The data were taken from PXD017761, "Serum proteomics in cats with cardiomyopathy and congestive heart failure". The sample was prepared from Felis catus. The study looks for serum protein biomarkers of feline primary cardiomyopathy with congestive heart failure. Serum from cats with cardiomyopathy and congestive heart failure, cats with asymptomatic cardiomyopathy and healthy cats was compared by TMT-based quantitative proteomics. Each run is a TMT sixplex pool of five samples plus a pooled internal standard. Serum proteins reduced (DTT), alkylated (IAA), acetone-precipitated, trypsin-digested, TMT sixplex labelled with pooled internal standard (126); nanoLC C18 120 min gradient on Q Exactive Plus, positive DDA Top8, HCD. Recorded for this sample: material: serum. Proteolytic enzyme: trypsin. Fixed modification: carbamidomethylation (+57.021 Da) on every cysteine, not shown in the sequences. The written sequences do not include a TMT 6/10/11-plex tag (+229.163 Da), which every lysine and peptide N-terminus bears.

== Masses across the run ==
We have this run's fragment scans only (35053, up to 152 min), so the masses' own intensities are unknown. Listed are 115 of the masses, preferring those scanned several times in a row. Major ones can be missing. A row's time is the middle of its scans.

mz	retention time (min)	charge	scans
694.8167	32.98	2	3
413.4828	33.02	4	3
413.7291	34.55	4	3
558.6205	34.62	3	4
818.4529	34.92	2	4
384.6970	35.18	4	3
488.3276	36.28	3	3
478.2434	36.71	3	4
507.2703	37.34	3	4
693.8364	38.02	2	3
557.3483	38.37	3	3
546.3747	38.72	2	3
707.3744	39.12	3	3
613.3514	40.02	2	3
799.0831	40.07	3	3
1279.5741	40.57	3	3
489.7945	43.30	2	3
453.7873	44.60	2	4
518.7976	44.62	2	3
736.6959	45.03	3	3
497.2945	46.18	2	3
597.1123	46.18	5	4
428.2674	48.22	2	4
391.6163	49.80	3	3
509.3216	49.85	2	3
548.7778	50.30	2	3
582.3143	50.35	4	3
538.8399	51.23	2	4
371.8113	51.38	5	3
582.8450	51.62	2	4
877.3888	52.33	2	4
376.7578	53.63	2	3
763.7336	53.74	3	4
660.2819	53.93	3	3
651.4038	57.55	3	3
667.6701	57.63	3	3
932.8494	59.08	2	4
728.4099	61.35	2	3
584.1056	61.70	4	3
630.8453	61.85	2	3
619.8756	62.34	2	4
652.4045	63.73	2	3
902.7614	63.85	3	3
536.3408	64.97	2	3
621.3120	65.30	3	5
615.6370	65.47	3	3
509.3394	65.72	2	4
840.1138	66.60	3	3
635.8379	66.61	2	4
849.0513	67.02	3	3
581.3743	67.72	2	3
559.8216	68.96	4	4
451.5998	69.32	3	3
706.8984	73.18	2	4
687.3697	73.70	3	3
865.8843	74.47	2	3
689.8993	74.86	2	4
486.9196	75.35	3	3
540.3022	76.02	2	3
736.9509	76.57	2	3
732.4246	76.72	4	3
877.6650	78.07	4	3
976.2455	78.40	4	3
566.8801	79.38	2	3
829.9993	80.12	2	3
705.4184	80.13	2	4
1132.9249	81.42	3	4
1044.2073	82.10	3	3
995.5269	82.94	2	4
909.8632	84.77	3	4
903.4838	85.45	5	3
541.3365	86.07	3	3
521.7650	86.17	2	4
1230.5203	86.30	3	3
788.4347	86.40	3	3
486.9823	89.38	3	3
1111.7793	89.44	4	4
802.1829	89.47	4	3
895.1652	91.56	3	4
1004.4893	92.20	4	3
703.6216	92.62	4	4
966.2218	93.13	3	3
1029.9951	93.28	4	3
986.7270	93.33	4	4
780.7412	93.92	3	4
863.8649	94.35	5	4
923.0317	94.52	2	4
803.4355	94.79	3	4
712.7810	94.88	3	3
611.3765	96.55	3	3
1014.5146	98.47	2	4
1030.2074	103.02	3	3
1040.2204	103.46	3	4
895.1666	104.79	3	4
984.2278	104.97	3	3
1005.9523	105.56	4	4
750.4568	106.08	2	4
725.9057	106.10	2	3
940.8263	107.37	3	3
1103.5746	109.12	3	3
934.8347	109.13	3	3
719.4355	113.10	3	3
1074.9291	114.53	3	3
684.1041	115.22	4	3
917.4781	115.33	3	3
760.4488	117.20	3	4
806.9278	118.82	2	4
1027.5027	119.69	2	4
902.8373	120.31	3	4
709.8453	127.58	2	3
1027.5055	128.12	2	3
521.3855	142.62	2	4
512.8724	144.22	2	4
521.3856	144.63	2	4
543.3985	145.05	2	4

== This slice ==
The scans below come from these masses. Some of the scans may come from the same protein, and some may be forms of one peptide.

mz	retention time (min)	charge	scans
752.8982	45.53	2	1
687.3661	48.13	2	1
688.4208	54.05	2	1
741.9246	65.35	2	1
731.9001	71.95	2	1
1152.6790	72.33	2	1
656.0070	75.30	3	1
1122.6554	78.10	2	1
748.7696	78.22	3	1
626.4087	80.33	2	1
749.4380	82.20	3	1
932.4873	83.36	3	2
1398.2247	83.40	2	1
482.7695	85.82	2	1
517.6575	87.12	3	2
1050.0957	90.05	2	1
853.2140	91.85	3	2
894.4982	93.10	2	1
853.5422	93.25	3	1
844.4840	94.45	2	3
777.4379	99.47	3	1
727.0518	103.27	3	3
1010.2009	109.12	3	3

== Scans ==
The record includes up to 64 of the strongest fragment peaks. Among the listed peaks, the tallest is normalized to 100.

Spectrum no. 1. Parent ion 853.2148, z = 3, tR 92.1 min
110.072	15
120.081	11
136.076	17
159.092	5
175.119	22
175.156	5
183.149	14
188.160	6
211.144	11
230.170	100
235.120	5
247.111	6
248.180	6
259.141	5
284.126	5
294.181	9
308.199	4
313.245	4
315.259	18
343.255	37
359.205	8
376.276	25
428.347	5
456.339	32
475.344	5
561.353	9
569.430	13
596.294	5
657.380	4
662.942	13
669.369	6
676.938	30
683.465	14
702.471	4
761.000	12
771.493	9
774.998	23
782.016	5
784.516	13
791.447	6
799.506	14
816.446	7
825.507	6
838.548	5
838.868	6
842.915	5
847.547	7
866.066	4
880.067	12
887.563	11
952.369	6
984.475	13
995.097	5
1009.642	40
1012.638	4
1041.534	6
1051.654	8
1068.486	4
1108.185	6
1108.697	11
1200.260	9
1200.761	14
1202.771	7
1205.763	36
Sequences that fit:
  LIINTPNKPVPLPITVITR - 0.99
Source protein: Complement C3 (C3, A0ABI8ASK7)
Annotation:
175.119: y1
799.506: y7
1009.642: y9
1205.763: y11
782.016: y12 2+
887.563: y14 2+
1051.654: y17 2+
1108.185: y18 2+
343.255: b1
456.339: b2
683.465: b4
784.516: b5
676.938: b8 2+
774.998: b10 2+
880.067: b12 2+
259.141: y2-NH3
315.259: a1
428.347: a2
183.149: int PL-CO
211.144: int PL
294.181: int PVP
308.199: int PLP
230.170: intact tag

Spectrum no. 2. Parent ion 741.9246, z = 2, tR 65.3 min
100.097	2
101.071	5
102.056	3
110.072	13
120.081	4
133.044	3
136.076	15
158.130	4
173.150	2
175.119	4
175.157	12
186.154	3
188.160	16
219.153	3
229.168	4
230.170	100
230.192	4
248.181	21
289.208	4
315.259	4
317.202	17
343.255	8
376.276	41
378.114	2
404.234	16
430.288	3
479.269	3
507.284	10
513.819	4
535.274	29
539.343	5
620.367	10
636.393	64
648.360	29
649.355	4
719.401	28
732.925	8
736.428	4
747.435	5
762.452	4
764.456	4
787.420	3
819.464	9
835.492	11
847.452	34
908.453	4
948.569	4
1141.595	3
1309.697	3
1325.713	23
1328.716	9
Sequences that fit:
  SSMLAQPYK - 0.99
Source protein: Complement C3 (C3, A0ABI8ASK7)
Annotation:
376.276: y1
539.343: y2
636.393: y3
764.456: y4
835.492: y5
948.569: y6
317.202: b1
404.234: b2
535.274: b3
648.360: b4
719.401: b5
847.452: b6
747.435: y4-NH3
289.208: a1
507.284: a3
620.367: a4
819.464: a6
732.925: prec-H2O 2+
101.071: Imm-Q
136.076: Imm-Y
230.170: intact tag

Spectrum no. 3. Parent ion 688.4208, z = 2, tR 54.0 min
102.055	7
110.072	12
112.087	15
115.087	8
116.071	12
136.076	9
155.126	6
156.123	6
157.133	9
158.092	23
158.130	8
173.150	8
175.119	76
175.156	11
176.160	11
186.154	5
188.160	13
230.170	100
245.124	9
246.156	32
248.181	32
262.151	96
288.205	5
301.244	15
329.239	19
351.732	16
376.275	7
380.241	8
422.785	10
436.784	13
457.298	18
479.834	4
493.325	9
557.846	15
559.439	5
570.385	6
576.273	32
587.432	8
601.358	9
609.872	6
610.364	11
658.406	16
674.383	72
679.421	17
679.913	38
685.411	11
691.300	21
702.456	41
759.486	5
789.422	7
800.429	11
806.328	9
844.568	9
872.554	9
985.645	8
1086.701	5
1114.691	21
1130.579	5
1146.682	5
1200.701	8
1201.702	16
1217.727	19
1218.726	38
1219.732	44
Sequences that fit:
  KDGILESR - 0.99
Source protein: Complement C3 (C3, A0ABI8ASK7)
Annotation:
175.119: y1
262.151: y2
674.383: y6
789.422: y7
587.432: b1
702.456: b2
759.486: b3
872.554: b4
436.784: b4 2+
985.645: b5
493.325: b5 2+
1114.691: b6
557.846: b6 2+
1201.702: b7
601.358: b7 2+
158.092: y1-NH3
245.124: y2-NH3
559.439: a1
844.568: a4
679.421: prec-H2O 2+
679.913: prec-NH3 2+
102.055: Imm-E
112.087: Imm-R-NH3
230.170: intact tag

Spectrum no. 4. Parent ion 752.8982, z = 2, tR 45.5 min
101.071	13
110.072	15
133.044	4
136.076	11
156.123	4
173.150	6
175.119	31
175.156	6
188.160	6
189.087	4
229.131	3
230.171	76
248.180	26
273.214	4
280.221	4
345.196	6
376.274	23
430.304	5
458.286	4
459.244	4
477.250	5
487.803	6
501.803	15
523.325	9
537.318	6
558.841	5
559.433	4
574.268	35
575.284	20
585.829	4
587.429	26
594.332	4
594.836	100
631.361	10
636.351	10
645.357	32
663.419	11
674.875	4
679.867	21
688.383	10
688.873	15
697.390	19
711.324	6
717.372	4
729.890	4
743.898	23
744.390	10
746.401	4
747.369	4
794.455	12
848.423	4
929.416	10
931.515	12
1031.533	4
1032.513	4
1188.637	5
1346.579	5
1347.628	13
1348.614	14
Sequences that fit:
  DNN[+0.9840]HMSTVK - 0.90
  DN[+0.9840]NHMSTVK - 0.05
Source protein: Complement C3 (C3, A0ABI8ASK7)
Annotation (best match):
376.274: y1
663.419: y4
794.455: y5
931.515: y6
345.196: b1
459.244: b2
574.268: b3
711.324: b4
929.416: b6
743.898: prec-H2O 2+
744.390: prec-NH3 2+
110.072: Imm-H
230.171: intact tag

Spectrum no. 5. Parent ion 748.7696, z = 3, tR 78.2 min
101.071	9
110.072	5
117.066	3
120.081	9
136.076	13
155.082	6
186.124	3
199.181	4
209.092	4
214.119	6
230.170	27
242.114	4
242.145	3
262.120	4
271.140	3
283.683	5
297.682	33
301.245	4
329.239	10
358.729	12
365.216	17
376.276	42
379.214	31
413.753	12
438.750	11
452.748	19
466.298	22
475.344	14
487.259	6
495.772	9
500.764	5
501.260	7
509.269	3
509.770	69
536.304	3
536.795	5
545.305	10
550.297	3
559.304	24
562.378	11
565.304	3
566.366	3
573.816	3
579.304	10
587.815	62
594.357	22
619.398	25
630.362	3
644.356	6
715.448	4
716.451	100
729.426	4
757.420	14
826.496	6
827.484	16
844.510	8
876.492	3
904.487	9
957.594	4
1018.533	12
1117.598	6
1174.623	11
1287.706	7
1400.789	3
Sequences that fit:
  VHQYFNVGLIQPGSVK - 0.99
Source protein: a variant or close relative of Complement C3 (C3, A0ABI8ASK7)
Annotation:
376.276: y1
475.344: y2
562.378: y3
619.398: y4
716.451: y5
358.729: y5 2+
844.510: y6
957.594: y7
329.239: b1
466.298: b2
594.357: b3
297.682: b3 2+
757.420: b4
379.214: b4 2+
904.487: b5
452.748: b5 2+
1018.533: b6
509.770: b6 2+
1117.598: b7
559.304: b7 2+
1174.623: b8
587.815: b8 2+
1287.706: b9
644.356: b9 2+
1400.789: b10
826.496: y6-H2O
827.484: y6-NH3
413.753: y6-H2O 2+
500.764: b6-H2O 2+
501.260: b6-NH3 2+
550.297: b7-H2O 2+
579.304: b8-NH3 2+
301.245: a1
566.366: a3
729.426: a4
876.492: a5
155.082: int PG
186.124: int NV-CO
214.119: int NV
242.114: int PGS
262.120: int FN
271.140: int NVG
101.071: Imm-Q
110.072: Imm-H
120.081: Imm-F
136.076: Imm-Y
230.170: intact tag

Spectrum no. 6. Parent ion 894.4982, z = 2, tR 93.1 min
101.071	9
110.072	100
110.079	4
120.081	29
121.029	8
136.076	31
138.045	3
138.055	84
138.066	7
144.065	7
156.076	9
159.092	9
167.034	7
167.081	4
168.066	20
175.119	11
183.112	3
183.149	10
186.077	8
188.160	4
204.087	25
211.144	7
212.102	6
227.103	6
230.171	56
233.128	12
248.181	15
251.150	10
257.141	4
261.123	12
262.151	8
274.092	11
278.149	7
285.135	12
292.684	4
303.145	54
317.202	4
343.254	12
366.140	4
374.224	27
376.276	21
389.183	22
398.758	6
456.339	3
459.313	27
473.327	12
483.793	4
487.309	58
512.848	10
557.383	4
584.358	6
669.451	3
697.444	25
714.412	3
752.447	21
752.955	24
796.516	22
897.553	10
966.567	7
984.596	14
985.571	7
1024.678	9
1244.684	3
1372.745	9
Sequences that fit:
  SGIPIVTSPYQIHF - 0.99
Source protein: Complement C3 (C3, A0ABI8ASK7)
Annotation:
303.145: y2
317.202: b1
374.224: b2
487.309: b3
584.358: b4
697.444: b5
796.516: b6
897.553: b7
984.596: b8
1244.684: b10
1372.745: b11
285.135: y2-H2O
966.567: b8-H2O
459.313: a3
669.451: a5
183.149: int IP-CO
211.144: int IP
233.128: int PY-CO
251.150: int IH
261.123: int PY
389.183: int PYQ
101.071: Imm-Q
110.072: Imm-H
120.081: Imm-F
136.076: Imm-Y
230.171: intact tag

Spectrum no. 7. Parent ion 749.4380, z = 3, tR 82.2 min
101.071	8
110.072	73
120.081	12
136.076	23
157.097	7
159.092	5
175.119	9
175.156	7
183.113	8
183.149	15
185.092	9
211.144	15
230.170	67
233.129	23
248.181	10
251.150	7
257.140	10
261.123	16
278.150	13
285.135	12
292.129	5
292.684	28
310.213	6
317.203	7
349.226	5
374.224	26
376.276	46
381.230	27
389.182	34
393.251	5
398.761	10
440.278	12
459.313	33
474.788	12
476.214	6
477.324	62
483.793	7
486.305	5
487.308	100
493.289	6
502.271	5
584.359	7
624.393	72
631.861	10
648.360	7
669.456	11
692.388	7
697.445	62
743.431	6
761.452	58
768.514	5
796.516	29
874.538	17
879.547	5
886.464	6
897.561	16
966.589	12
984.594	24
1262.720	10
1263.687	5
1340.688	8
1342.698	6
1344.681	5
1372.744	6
Compared with scan 6, the neutral mass is about 458.31 Da heavier. Shared peaks include scan 6's b1, b2, b3, b4, b5, b6, b7 and b8. Moved by the same mass: scan 6's y2 to 761.452 (y4 here).
Sequences that fit:
  SGIPIVTSPYQIHFTK - 0.99
Source protein: Complement C3 (C3, A0ABI8ASK7)
Annotation:
376.276: y1
477.324: y2
624.393: y3
761.452: y4
381.230: y4 2+
874.538: y5
1262.720: y8
631.861: y8 2+
317.203: b1
374.224: b2
487.308: b3
584.359: b4
697.445: b5
796.516: b6
897.561: b7
984.594: b8
493.289: y6-NH3 2+
879.547: b7-H2O
966.589: b8-H2O
459.313: a3
768.514: a6
743.431: prec-H2O 3+
157.097: int SP-CO
183.149: int IP-CO
185.092: int SP
211.144: int IP
233.129: int PY-CO
251.150: int IH
257.140: int HF-CO
261.123: int PY
285.135: int HF
292.129: int YQ
310.213: int PIV
389.182: int PYQ
476.214: int SPYQ
101.071: Imm-Q
110.072: Imm-H
120.081: Imm-F
136.076: Imm-Y
230.170: intact tag

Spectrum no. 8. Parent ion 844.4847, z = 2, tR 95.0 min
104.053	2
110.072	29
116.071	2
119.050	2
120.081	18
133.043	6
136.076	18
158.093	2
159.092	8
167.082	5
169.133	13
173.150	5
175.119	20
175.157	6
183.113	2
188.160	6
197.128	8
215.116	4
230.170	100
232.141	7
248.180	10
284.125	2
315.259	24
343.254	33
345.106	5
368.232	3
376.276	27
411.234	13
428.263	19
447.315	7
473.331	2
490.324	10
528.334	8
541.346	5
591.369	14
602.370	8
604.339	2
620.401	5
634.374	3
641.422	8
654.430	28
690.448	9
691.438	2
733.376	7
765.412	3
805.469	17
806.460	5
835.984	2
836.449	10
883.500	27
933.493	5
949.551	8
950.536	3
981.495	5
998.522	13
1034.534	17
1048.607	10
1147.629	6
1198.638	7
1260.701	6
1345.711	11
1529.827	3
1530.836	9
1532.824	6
Sequences that fit:
  IFTVDNDLLPVGR - 0.99
Source protein: Complement C3 (C3, A0ABI8ASK7)
Annotation:
175.119: y1
232.141: y2
428.263: y4
541.346: y5
654.430: y6
883.500: y8
998.522: y9
1198.638: y11
1345.711: y12
343.254: b1
490.324: b2
591.369: b3
690.448: b4
805.469: b5
1034.534: b7
1147.629: b8
1260.701: b9
158.093: y1-NH3
215.116: y2-NH3
411.234: y4-NH3
981.495: y9-NH3
315.259: a1
835.984: prec-NH3 2+
169.133: int PV-CO
197.128: int PV
345.106: int DND
120.081: Imm-F
230.170: intact tag

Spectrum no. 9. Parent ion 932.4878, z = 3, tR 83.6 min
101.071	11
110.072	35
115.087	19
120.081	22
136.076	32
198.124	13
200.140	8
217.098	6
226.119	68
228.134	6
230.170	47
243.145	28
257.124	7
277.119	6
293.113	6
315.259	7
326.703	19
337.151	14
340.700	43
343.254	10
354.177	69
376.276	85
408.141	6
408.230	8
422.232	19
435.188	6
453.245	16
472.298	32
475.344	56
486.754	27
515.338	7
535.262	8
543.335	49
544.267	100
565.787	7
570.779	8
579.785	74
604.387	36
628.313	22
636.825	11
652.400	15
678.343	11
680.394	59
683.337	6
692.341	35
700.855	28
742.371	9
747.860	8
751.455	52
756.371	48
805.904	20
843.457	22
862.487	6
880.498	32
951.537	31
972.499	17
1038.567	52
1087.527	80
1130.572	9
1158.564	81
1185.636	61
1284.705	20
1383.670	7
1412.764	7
Sequences that fit:
  IEAHYEDAPQQVFSAEFEVK - 0.90
Source protein: Complement C3 (C3, A0ABI8ASK7)
Annotation:
376.276: y1
475.344: y2
604.387: y3
751.455: y4
880.498: y5
951.537: y6
1038.567: y7
1185.636: y8
1284.705: y9
1412.764: y10
343.254: b1
472.298: b2
543.335: b3
680.394: b4
340.700: b4 2+
843.457: b5
422.232: b5 2+
972.499: b6
486.754: b6 2+
1087.527: b7
544.267: b7 2+
1158.564: b8
579.785: b8 2+
628.313: b9 2+
1383.670: b10
692.341: b10 2+
756.371: b11 2+
805.904: b12 2+
862.487: y5-H2O
535.262: b7-H2O 2+
570.779: b8-H2O 2+
683.337: b10-H2O 2+
747.860: b11-NH3 2+
315.259: a1
515.338: a3
652.400: a4
1130.572: a8
198.124: int PQ-CO
200.140: int QV-CO
226.119: int PQ
228.134: int QV
257.124: int QQ
277.119: int EF
293.113: int YE
354.177: int PQQ
408.141: int YED
435.188: int FSAE
453.245: int PQQV
101.071: Imm-Q
110.072: Imm-H
120.081: Imm-F
136.076: Imm-Y
230.170: intact tag

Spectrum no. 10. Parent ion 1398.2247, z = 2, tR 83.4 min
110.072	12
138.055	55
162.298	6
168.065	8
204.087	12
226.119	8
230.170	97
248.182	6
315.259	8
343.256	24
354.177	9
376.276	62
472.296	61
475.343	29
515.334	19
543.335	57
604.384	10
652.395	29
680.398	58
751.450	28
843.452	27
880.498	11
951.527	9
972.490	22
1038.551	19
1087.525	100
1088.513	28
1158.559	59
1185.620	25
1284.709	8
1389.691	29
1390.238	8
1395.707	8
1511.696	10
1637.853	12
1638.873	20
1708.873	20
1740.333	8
The same neutral mass as scan 9, in a different charge state and at about the same time. Shared peaks include scan 9's y2, y3, y4, y5, y6, y7, y8 and y9.
Sequences that fit:
  IEAHYEDAPQQVFSAEFEVK - 0.99
Source protein: Complement C3 (C3, A0ABI8ASK7)
Annotation:
376.276: y1
475.343: y2
604.384: y3
751.450: y4
880.498: y5
951.527: y6
1038.551: y7
1185.620: y8
1284.709: y9
1637.853: y12
343.256: b1
472.296: b2
543.335: b3
680.398: b4
843.452: b5
972.490: b6
1087.525: b7
1158.559: b8
315.259: a1
515.334: a3
652.395: a4
1389.691: prec-NH3 2+
226.119: int PQ
354.177: int PQQ
110.072: Imm-H
230.170: intact tag

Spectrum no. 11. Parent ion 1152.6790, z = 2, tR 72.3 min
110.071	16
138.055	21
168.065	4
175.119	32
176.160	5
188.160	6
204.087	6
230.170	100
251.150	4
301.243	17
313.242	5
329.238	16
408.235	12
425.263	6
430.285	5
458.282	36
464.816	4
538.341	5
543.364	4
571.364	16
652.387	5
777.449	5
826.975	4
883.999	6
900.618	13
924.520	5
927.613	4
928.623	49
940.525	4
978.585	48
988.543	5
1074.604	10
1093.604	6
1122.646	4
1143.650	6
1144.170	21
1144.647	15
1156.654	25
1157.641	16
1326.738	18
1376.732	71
Sequences that fit:
  VELKPGEDLNVNIHLR - 0.99
Source protein: Complement C3 (C3, A0ABI8ASK7)
Annotation:
175.119: y1
425.263: y3
538.341: y4
652.387: y5
978.585: y8
1093.604: y9
1376.732: y12
988.543: y15 2+
329.238: b1
458.282: b2
571.364: b3
928.623: b4
777.449: b10 2+
826.975: b11 2+
883.999: b12 2+
408.235: y3-NH3
301.243: a1
430.285: a2
543.364: a3
1143.650: prec-H2O 2+
1144.170: prec-NH3 2+
251.150: int IH
110.071: Imm-H
230.170: intact tag

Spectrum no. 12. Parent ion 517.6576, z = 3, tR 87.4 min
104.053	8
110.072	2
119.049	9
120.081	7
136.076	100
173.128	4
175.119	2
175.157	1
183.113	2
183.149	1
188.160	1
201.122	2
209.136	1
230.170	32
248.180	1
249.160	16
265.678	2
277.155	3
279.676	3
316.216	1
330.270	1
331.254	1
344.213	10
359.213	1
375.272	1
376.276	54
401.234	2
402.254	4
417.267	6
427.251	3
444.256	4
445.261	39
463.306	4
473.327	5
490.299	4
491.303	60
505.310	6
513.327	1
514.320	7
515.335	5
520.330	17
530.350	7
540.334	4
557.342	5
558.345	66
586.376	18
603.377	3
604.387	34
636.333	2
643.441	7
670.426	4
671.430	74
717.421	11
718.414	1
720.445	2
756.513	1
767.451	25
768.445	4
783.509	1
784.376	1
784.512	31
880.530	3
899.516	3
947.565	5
Sequences that fit:
  NTLIIYLDK - 0.99
Source protein: a variant or close relative of Complement C3 (C3, A0ABI8ASK7)
Annotation:
376.276: y1
491.303: y2
604.387: y3
767.451: y4
880.530: y5
344.213: b1
445.261: b2
558.345: b3
671.430: b4
784.512: b5
586.376: y3-H2O
427.251: b2-H2O
540.334: b3-H2O
316.216: a1
417.267: a2
530.350: a3
249.160: int IY-CO
277.155: int IY
136.076: Imm-Y
230.170: intact tag

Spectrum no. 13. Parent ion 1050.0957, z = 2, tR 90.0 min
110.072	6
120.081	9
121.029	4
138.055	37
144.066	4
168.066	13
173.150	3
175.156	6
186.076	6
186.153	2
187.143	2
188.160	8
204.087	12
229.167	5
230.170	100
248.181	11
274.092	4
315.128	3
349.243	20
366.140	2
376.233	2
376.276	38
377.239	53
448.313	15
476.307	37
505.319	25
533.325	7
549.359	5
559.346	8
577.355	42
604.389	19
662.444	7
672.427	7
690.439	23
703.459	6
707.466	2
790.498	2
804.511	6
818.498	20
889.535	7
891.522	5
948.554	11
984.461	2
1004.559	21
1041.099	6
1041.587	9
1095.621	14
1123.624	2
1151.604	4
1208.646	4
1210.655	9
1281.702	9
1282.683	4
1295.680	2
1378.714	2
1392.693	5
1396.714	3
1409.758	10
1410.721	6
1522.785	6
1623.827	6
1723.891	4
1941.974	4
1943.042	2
Sequences that fit:
  FVTIQADFGSTVVEK - 0.99
Source protein: Complement C3 (C3, A0ABI8ASK7)
Annotation:
376.276: y1
505.319: y2
604.389: y3
703.459: y4
804.511: y5
891.522: y6
948.554: y7
1095.621: y8
1210.655: y9
1281.702: y10
1409.758: y11
377.239: b1
476.307: b2
577.355: b3
690.439: b4
818.498: b5
889.535: b6
1004.559: b7
1208.646: b9
1295.680: b10
1396.714: b11
1723.891: b14
559.346: b3-H2O
672.427: b4-H2O
1378.714: b11-H2O
349.243: a1
448.313: a2
549.359: a3
662.444: a4
790.498: a5
1041.099: prec-H2O 2+
1041.587: prec-NH3 2+
315.128: int QAD
120.081: Imm-F
230.170: intact tag

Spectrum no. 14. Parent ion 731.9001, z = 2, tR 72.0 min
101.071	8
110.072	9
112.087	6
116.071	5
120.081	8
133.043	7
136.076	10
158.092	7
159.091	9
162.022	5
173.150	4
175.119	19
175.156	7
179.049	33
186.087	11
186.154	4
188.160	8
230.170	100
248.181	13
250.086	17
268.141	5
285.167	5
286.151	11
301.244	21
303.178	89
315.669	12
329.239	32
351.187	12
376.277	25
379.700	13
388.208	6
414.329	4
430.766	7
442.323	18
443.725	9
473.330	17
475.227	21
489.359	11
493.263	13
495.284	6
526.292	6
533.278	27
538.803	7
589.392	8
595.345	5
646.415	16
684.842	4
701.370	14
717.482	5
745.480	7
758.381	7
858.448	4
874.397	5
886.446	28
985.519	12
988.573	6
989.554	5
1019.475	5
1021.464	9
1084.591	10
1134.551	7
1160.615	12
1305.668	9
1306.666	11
Sequences that fit:
  VIFGVQDGDQR - 0.99
Source protein: Complement C3 (C3, A0ABI8ASK7)
Annotation:
175.119: y1
303.178: y2
475.227: y4
874.397: y8
1021.464: y9
1134.551: y10
329.239: b1
442.323: b2
589.392: b3
646.415: b4
745.480: b5
988.573: b7
1160.615: b9
158.092: y1-NH3
285.167: y2-H2O
286.151: y2-NH3
301.244: a1
414.329: a2
717.482: a5
101.071: Imm-Q
112.087: Imm-R-NH3
120.081: Imm-F
230.170: intact tag

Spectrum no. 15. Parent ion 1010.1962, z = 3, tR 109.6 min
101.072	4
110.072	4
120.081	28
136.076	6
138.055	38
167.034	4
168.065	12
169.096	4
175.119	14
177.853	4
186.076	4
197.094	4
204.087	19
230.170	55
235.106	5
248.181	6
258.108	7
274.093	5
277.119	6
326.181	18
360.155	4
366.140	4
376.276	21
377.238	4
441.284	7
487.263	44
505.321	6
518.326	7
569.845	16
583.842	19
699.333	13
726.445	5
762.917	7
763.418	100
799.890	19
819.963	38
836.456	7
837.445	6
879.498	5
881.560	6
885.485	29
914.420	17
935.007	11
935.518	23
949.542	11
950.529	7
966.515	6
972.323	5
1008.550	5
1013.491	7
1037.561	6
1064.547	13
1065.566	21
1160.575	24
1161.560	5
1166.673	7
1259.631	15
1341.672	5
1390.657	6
Sequences that fit:
  FFKPGMPFDLMVFVTNPDGSPAR - 0.99
Source protein: Complement C3 (C3, A0ABI8ASK7)
Annotation:
175.119: y1
487.263: y5
699.333: y7
914.420: y9
1013.491: y10
1160.575: y11
1259.631: y12
1390.657: y13
377.238: b1
881.560: b3
441.284: b3 2+
518.326: b5 2+
1166.673: b6
583.842: b6 2+
763.418: b9 2+
819.963: b10 2+
885.485: b11 2+
935.007: b12 2+
1008.550: b13 2+
326.181: y3-NH3
169.096: int PA
360.155: int PFD
120.081: Imm-F
230.170: intact tag

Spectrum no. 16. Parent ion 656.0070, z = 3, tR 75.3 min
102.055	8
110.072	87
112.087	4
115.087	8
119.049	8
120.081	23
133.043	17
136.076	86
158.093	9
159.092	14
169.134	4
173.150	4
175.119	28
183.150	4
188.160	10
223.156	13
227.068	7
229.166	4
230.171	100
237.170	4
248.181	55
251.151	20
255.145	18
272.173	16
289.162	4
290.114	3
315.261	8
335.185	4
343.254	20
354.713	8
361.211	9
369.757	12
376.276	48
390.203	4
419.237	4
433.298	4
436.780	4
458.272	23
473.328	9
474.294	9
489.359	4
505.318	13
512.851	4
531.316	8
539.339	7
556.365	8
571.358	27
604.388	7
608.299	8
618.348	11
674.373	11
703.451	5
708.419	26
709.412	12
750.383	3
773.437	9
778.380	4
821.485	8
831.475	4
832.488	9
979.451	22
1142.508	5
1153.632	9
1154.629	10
Sequences that fit:
  IMGSCSNYLHLSVPR as its M+3 isotope - 0.85
  IMGSCSN[+0.9840]YLHLSVPR as its M+2 isotope - 0.05
Source protein: Complement C3 (C3, A0ABI8ASK7)
Annotation (best match):
175.119: y1
272.173: y2
458.272: y4
571.358: y5
708.419: y6
354.713: y6 2+
343.254: b1
474.294: b2
531.316: b3
618.348: b4
778.380: b5
979.451: b7
1142.508: b8
158.093: y1-NH3
255.145: y2-NH3
315.261: a1
750.383: a5
223.156: int LH-CO
251.151: int LH
110.072: Imm-H
112.087: Imm-R-NH3
133.043: Imm-C(cam)
136.076: Imm-Y
230.171: intact tag

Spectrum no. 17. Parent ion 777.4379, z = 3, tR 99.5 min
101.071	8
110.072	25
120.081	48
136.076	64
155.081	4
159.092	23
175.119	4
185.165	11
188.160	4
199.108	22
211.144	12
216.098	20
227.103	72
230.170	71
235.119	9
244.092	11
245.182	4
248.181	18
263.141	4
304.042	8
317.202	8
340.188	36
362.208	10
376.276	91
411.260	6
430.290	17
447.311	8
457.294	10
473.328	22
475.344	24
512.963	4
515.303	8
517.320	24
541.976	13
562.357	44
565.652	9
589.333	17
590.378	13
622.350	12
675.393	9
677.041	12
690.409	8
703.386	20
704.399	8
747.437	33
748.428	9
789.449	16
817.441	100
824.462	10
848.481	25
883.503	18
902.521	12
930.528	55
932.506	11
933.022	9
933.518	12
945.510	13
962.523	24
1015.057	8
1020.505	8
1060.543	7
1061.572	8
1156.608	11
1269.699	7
Sequences that fit:
  SLSWNIPELVNTGQWK - 0.99
Source protein: Complement C3 (C3, A0ABI8ASK7)
Annotation:
376.276: y1
562.357: y2
690.409: y3
747.437: y4
848.481: y5
962.523: y6
317.202: b1
430.290: b2
517.320: b3
703.386: b4
817.441: b5
930.528: b6
1156.608: b8
1269.699: b9
945.510: y6-NH3
748.428: y11-H2O 2+
789.449: a5
199.108: int PE-CO
211.144: int IP
216.098: int NT
227.103: int PE
340.188: int IPE
101.071: Imm-Q
159.092: Imm-W
230.170: intact tag

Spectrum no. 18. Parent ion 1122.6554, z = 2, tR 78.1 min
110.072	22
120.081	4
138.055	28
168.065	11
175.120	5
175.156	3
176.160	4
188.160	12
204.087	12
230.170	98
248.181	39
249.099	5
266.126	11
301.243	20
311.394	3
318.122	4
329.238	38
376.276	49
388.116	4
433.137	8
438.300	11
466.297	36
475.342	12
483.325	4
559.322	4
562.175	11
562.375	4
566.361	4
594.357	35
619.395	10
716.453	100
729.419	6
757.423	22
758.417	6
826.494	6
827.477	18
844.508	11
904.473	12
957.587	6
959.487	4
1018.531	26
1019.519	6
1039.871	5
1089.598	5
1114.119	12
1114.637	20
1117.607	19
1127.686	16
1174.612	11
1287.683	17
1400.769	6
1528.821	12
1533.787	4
The same neutral mass as scan 5, in a different charge state and at about the same time. Shared peaks include that scan's b10, y1, y2, y3, y4, y5, y6 and y7.
Sequences that fit:
  VHQYFNVGLIQPGSVK - 0.99
Source protein: a variant or close relative of Complement C3 (C3, A0ABI8ASK7)
Annotation:
376.276: y1
475.342: y2
562.375: y3
619.395: y4
716.453: y5
844.508: y6
957.587: y7
1127.686: y9
329.238: b1
466.297: b2
594.357: b3
757.423: b4
904.473: b5
1018.531: b6
1117.607: b7
1174.612: b8
1287.683: b9
1400.769: b10
1528.821: b11
826.494: y6-H2O
827.477: y6-NH3
301.243: a1
438.300: a2
566.361: a3
729.419: a4
1089.598: a7
1114.119: prec-NH3 2+
266.126: int HQ
110.072: Imm-H
120.081: Imm-F
230.170: intact tag

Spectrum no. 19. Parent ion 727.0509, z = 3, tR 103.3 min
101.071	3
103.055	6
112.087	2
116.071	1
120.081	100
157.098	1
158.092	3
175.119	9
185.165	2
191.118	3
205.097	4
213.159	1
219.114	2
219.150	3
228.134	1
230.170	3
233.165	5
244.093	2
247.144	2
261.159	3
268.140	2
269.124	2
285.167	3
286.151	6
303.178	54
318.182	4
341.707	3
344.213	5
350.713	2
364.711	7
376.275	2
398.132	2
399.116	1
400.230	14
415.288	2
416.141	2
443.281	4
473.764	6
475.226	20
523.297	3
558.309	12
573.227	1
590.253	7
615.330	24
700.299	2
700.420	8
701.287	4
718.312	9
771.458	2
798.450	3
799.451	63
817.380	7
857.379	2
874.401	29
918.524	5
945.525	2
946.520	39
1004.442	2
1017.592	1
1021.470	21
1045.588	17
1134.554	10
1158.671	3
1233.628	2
Compared with scan 14, this peptide measures about 716.35 Da heavier. Shared peaks include scan 14's y1, y2, y4, y8, y9 and y10. Moved by the same mass: that scan's b1 to 1045.588 (b8 here), b2 to 1158.671 (b9 here).
Sequences that fit:
  NVDGIAFVIFGVQDGDQR - 0.99
Source protein: Complement C3 (C3, A0ABI8ASK7)
Annotation:
175.119: y1
303.178: y2
475.226: y4
590.253: y5
718.312: y6
817.380: y7
874.401: y8
1021.470: y9
1134.554: y10
1233.628: y11
344.213: b1
443.281: b2
558.309: b3
615.330: b4
799.451: b6
946.520: b7
1045.588: b8
1158.671: b9
158.092: y1-NH3
285.167: y2-H2O
286.151: y2-NH3
573.227: y5-NH3
700.299: y6-H2O
701.287: y6-NH3
857.379: y8-NH3
1004.442: y9-NH3
415.288: a2
771.458: a6
918.524: a7
1017.592: a8
157.098: int GV
185.165: int VI-CO
191.118: int AF-CO
205.097: int FG
213.159: int VI
219.114: int AF
219.150: int FV-CO
228.134: int VQ
233.165: int IF-CO
244.093: int QD
247.144: int FV
261.159: int IF
318.182: int AFV
416.141: int QDGD
101.071: Imm-Q
112.087: Imm-R-NH3
120.081: Imm-F
230.170: intact tag

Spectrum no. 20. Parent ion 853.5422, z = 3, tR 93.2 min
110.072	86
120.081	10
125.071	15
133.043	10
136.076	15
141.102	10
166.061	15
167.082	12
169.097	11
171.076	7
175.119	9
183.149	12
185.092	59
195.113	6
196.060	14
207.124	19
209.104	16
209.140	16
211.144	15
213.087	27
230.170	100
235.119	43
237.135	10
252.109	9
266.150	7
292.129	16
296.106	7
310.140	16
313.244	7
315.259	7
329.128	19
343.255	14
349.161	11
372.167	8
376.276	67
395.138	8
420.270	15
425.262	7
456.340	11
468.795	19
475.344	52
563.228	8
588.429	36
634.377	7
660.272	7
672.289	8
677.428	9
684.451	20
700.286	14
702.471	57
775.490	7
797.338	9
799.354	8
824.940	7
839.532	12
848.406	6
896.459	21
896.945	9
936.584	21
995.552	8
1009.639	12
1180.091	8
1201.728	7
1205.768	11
Sequences that fit:
  LIIN[+0.9840]TPNKPVPLPITVITR - 0.40
  something unlisted - 0.60
Source protein: Complement C3 (C3, A0ABI8ASK7), if the peptide is right
Annotation:
175.119: y1
1009.639: y9
1205.768: y11
343.255: b1
456.340: b2
684.451: b4
677.428: b8 2+
775.490: b10 2+
315.259: a1
230.170: intact tag

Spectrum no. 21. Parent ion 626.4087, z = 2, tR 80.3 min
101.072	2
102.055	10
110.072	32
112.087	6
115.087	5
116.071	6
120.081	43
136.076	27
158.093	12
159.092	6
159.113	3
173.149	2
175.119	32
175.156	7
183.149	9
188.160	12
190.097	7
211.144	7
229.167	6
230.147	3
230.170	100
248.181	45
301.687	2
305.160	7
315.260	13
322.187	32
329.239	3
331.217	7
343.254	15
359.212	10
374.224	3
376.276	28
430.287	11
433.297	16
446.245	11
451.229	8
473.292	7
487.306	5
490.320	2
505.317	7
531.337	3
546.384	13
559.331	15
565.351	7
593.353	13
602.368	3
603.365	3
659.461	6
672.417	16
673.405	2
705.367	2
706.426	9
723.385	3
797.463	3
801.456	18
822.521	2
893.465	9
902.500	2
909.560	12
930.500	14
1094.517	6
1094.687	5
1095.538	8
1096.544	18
Sequences that fit:
  ISYIIGK - 0.99
Source protein: a variant or close relative of Complement C3 (C3, A0ABI8ASK7)
Annotation:
376.276: y1
433.297: y2
546.384: y3
659.461: y4
822.521: y5
909.560: y6
343.254: b1
430.287: b2
593.353: b3
706.426: b4
315.260: a1
565.351: a3
136.076: Imm-Y
230.170: intact tag

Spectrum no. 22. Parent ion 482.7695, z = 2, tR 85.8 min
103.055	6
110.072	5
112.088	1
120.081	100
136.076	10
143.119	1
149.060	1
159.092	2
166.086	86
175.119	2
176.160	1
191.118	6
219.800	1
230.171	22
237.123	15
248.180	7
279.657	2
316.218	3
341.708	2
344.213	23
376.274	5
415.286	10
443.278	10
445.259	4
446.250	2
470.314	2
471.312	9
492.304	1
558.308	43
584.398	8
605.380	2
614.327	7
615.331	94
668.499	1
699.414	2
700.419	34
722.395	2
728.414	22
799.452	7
Against scan 19, the neutral mass is about 1214.61 Da lighter. Shared peaks include scan 19's b1, b2, b3, b4 and b6.
Sequences that fit:
  NVDGIAF - 0.99
Source protein: Complement C3 (C3, A0ABI8ASK7)
Annotation:
166.086: y1
237.123: y2
344.213: b1
443.278: b2
558.308: b3
615.331: b4
728.414: b5
799.452: b6
316.218: a1
415.286: a2
700.419: a5
120.081: Imm-F
230.171: intact tag

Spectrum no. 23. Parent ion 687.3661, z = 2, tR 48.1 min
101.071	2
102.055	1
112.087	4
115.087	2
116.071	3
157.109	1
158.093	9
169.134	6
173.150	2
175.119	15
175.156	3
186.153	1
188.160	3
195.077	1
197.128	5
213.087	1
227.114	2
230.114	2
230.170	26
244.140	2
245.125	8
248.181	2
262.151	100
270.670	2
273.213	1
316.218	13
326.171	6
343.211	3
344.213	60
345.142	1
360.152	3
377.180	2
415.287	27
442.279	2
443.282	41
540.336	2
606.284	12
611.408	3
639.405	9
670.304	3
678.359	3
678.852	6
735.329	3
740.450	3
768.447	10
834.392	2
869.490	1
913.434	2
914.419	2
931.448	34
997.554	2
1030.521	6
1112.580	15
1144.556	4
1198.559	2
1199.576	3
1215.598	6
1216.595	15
Sequences that fit:
  NVPVETQDSR - 0.99
Source protein: Complement C3 (C3, A0ABI8ASK7)
Annotation:
175.119: y1
262.151: y2
377.180: y3
606.284: y5
735.329: y6
834.392: y7
931.448: y8
1030.521: y9
344.213: b1
443.282: b2
540.336: b3
639.405: b4
768.447: b5
869.490: b6
997.554: b7
1112.580: b8
157.109: y1-H2O
158.093: y1-NH3
244.140: y2-H2O
245.125: y2-NH3
360.152: y3-NH3
913.434: y8-H2O
914.419: y8-NH3
316.218: a1
415.287: a2
611.408: a4
740.450: a5
678.359: prec-H2O 2+
678.852: prec-NH3 2+
169.134: int VP-CO
197.128: int VP
230.114: int TQ
326.171: int PVE
345.142: int TQD
670.304: int PVETQD
101.071: Imm-Q
102.055: Imm-E
112.087: Imm-R-NH3
230.170: intact tag

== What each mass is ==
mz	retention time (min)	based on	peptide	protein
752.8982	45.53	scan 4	DNN[+0.9840]HMSTVK (site uncertain)	Complement C3 (A0ABI8ASK7)
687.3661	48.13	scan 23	NVPVETQDSR	Complement C3 (A0ABI8ASK7)
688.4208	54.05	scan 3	KDGILESR	Complement C3 (A0ABI8ASK7)
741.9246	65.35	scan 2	SSMLAQPYK	Complement C3 (A0ABI8ASK7)
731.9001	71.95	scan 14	VIFGVQDGDQR	Complement C3 (A0ABI8ASK7)
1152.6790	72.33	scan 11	VELKPGEDLNVNIHLR	Complement C3 (A0ABI8ASK7)
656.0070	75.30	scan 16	IMGSCSNYLHLSVPR as its M+3 isotope	Complement C3 (A0ABI8ASK7)
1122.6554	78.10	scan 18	VHQYFNVGLIQPGSVK	a variant or close relative of Complement C3 (A0ABI8ASK7)
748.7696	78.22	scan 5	VHQYFNVGLIQPGSVK	a variant or close relative of Complement C3 (A0ABI8ASK7)
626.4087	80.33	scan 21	ISYIIGK	a variant or close relative of Complement C3 (A0ABI8ASK7)
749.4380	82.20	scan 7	SGIPIVTSPYQIHFTK	Complement C3 (A0ABI8ASK7)
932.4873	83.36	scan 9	IEAHYEDAPQQVFSAEFEVK	Complement C3 (A0ABI8ASK7)
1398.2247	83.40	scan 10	IEAHYEDAPQQVFSAEFEVK	Complement C3 (A0ABI8ASK7)
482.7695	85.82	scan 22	NVDGIAF	Complement C3 (A0ABI8ASK7)
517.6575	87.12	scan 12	NTLIIYLDK	a variant or close relative of Complement C3 (A0ABI8ASK7)
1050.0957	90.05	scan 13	FVTIQADFGSTVVEK	Complement C3 (A0ABI8ASK7)
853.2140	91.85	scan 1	LIINTPNKPVPLPITVITR	Complement C3 (A0ABI8ASK7)
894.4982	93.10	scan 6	SGIPIVTSPYQIHF	Complement C3 (A0ABI8ASK7)
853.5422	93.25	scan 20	LIIN[+0.9840]TPNKPVPLPITVITR (only a guess)	Complement C3 (A0ABI8ASK7), if the peptide is right
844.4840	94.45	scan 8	IFTVDNDLLPVGR	Complement C3 (A0ABI8ASK7)
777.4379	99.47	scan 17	SLSWNIPELVNTGQWK	Complement C3 (A0ABI8ASK7)
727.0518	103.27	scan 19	NVDGIAFVIFGVQDGDQR	Complement C3 (A0ABI8ASK7)
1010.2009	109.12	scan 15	FFKPGMPFDLMVFVTNPDGSPAR	Complement C3 (A0ABI8ASK7)

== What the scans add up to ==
- Scans 1, 2, 3, 4, 5, 6, 7, 8, 9, 10, 11, 12, 13, 14, 15, 16, 17, 18, 19, 21, 22 and 23: 20 peptides of Complement C3 (C3, A0ABI8ASK7) or of its close relatives. Scan 20 may belong here too.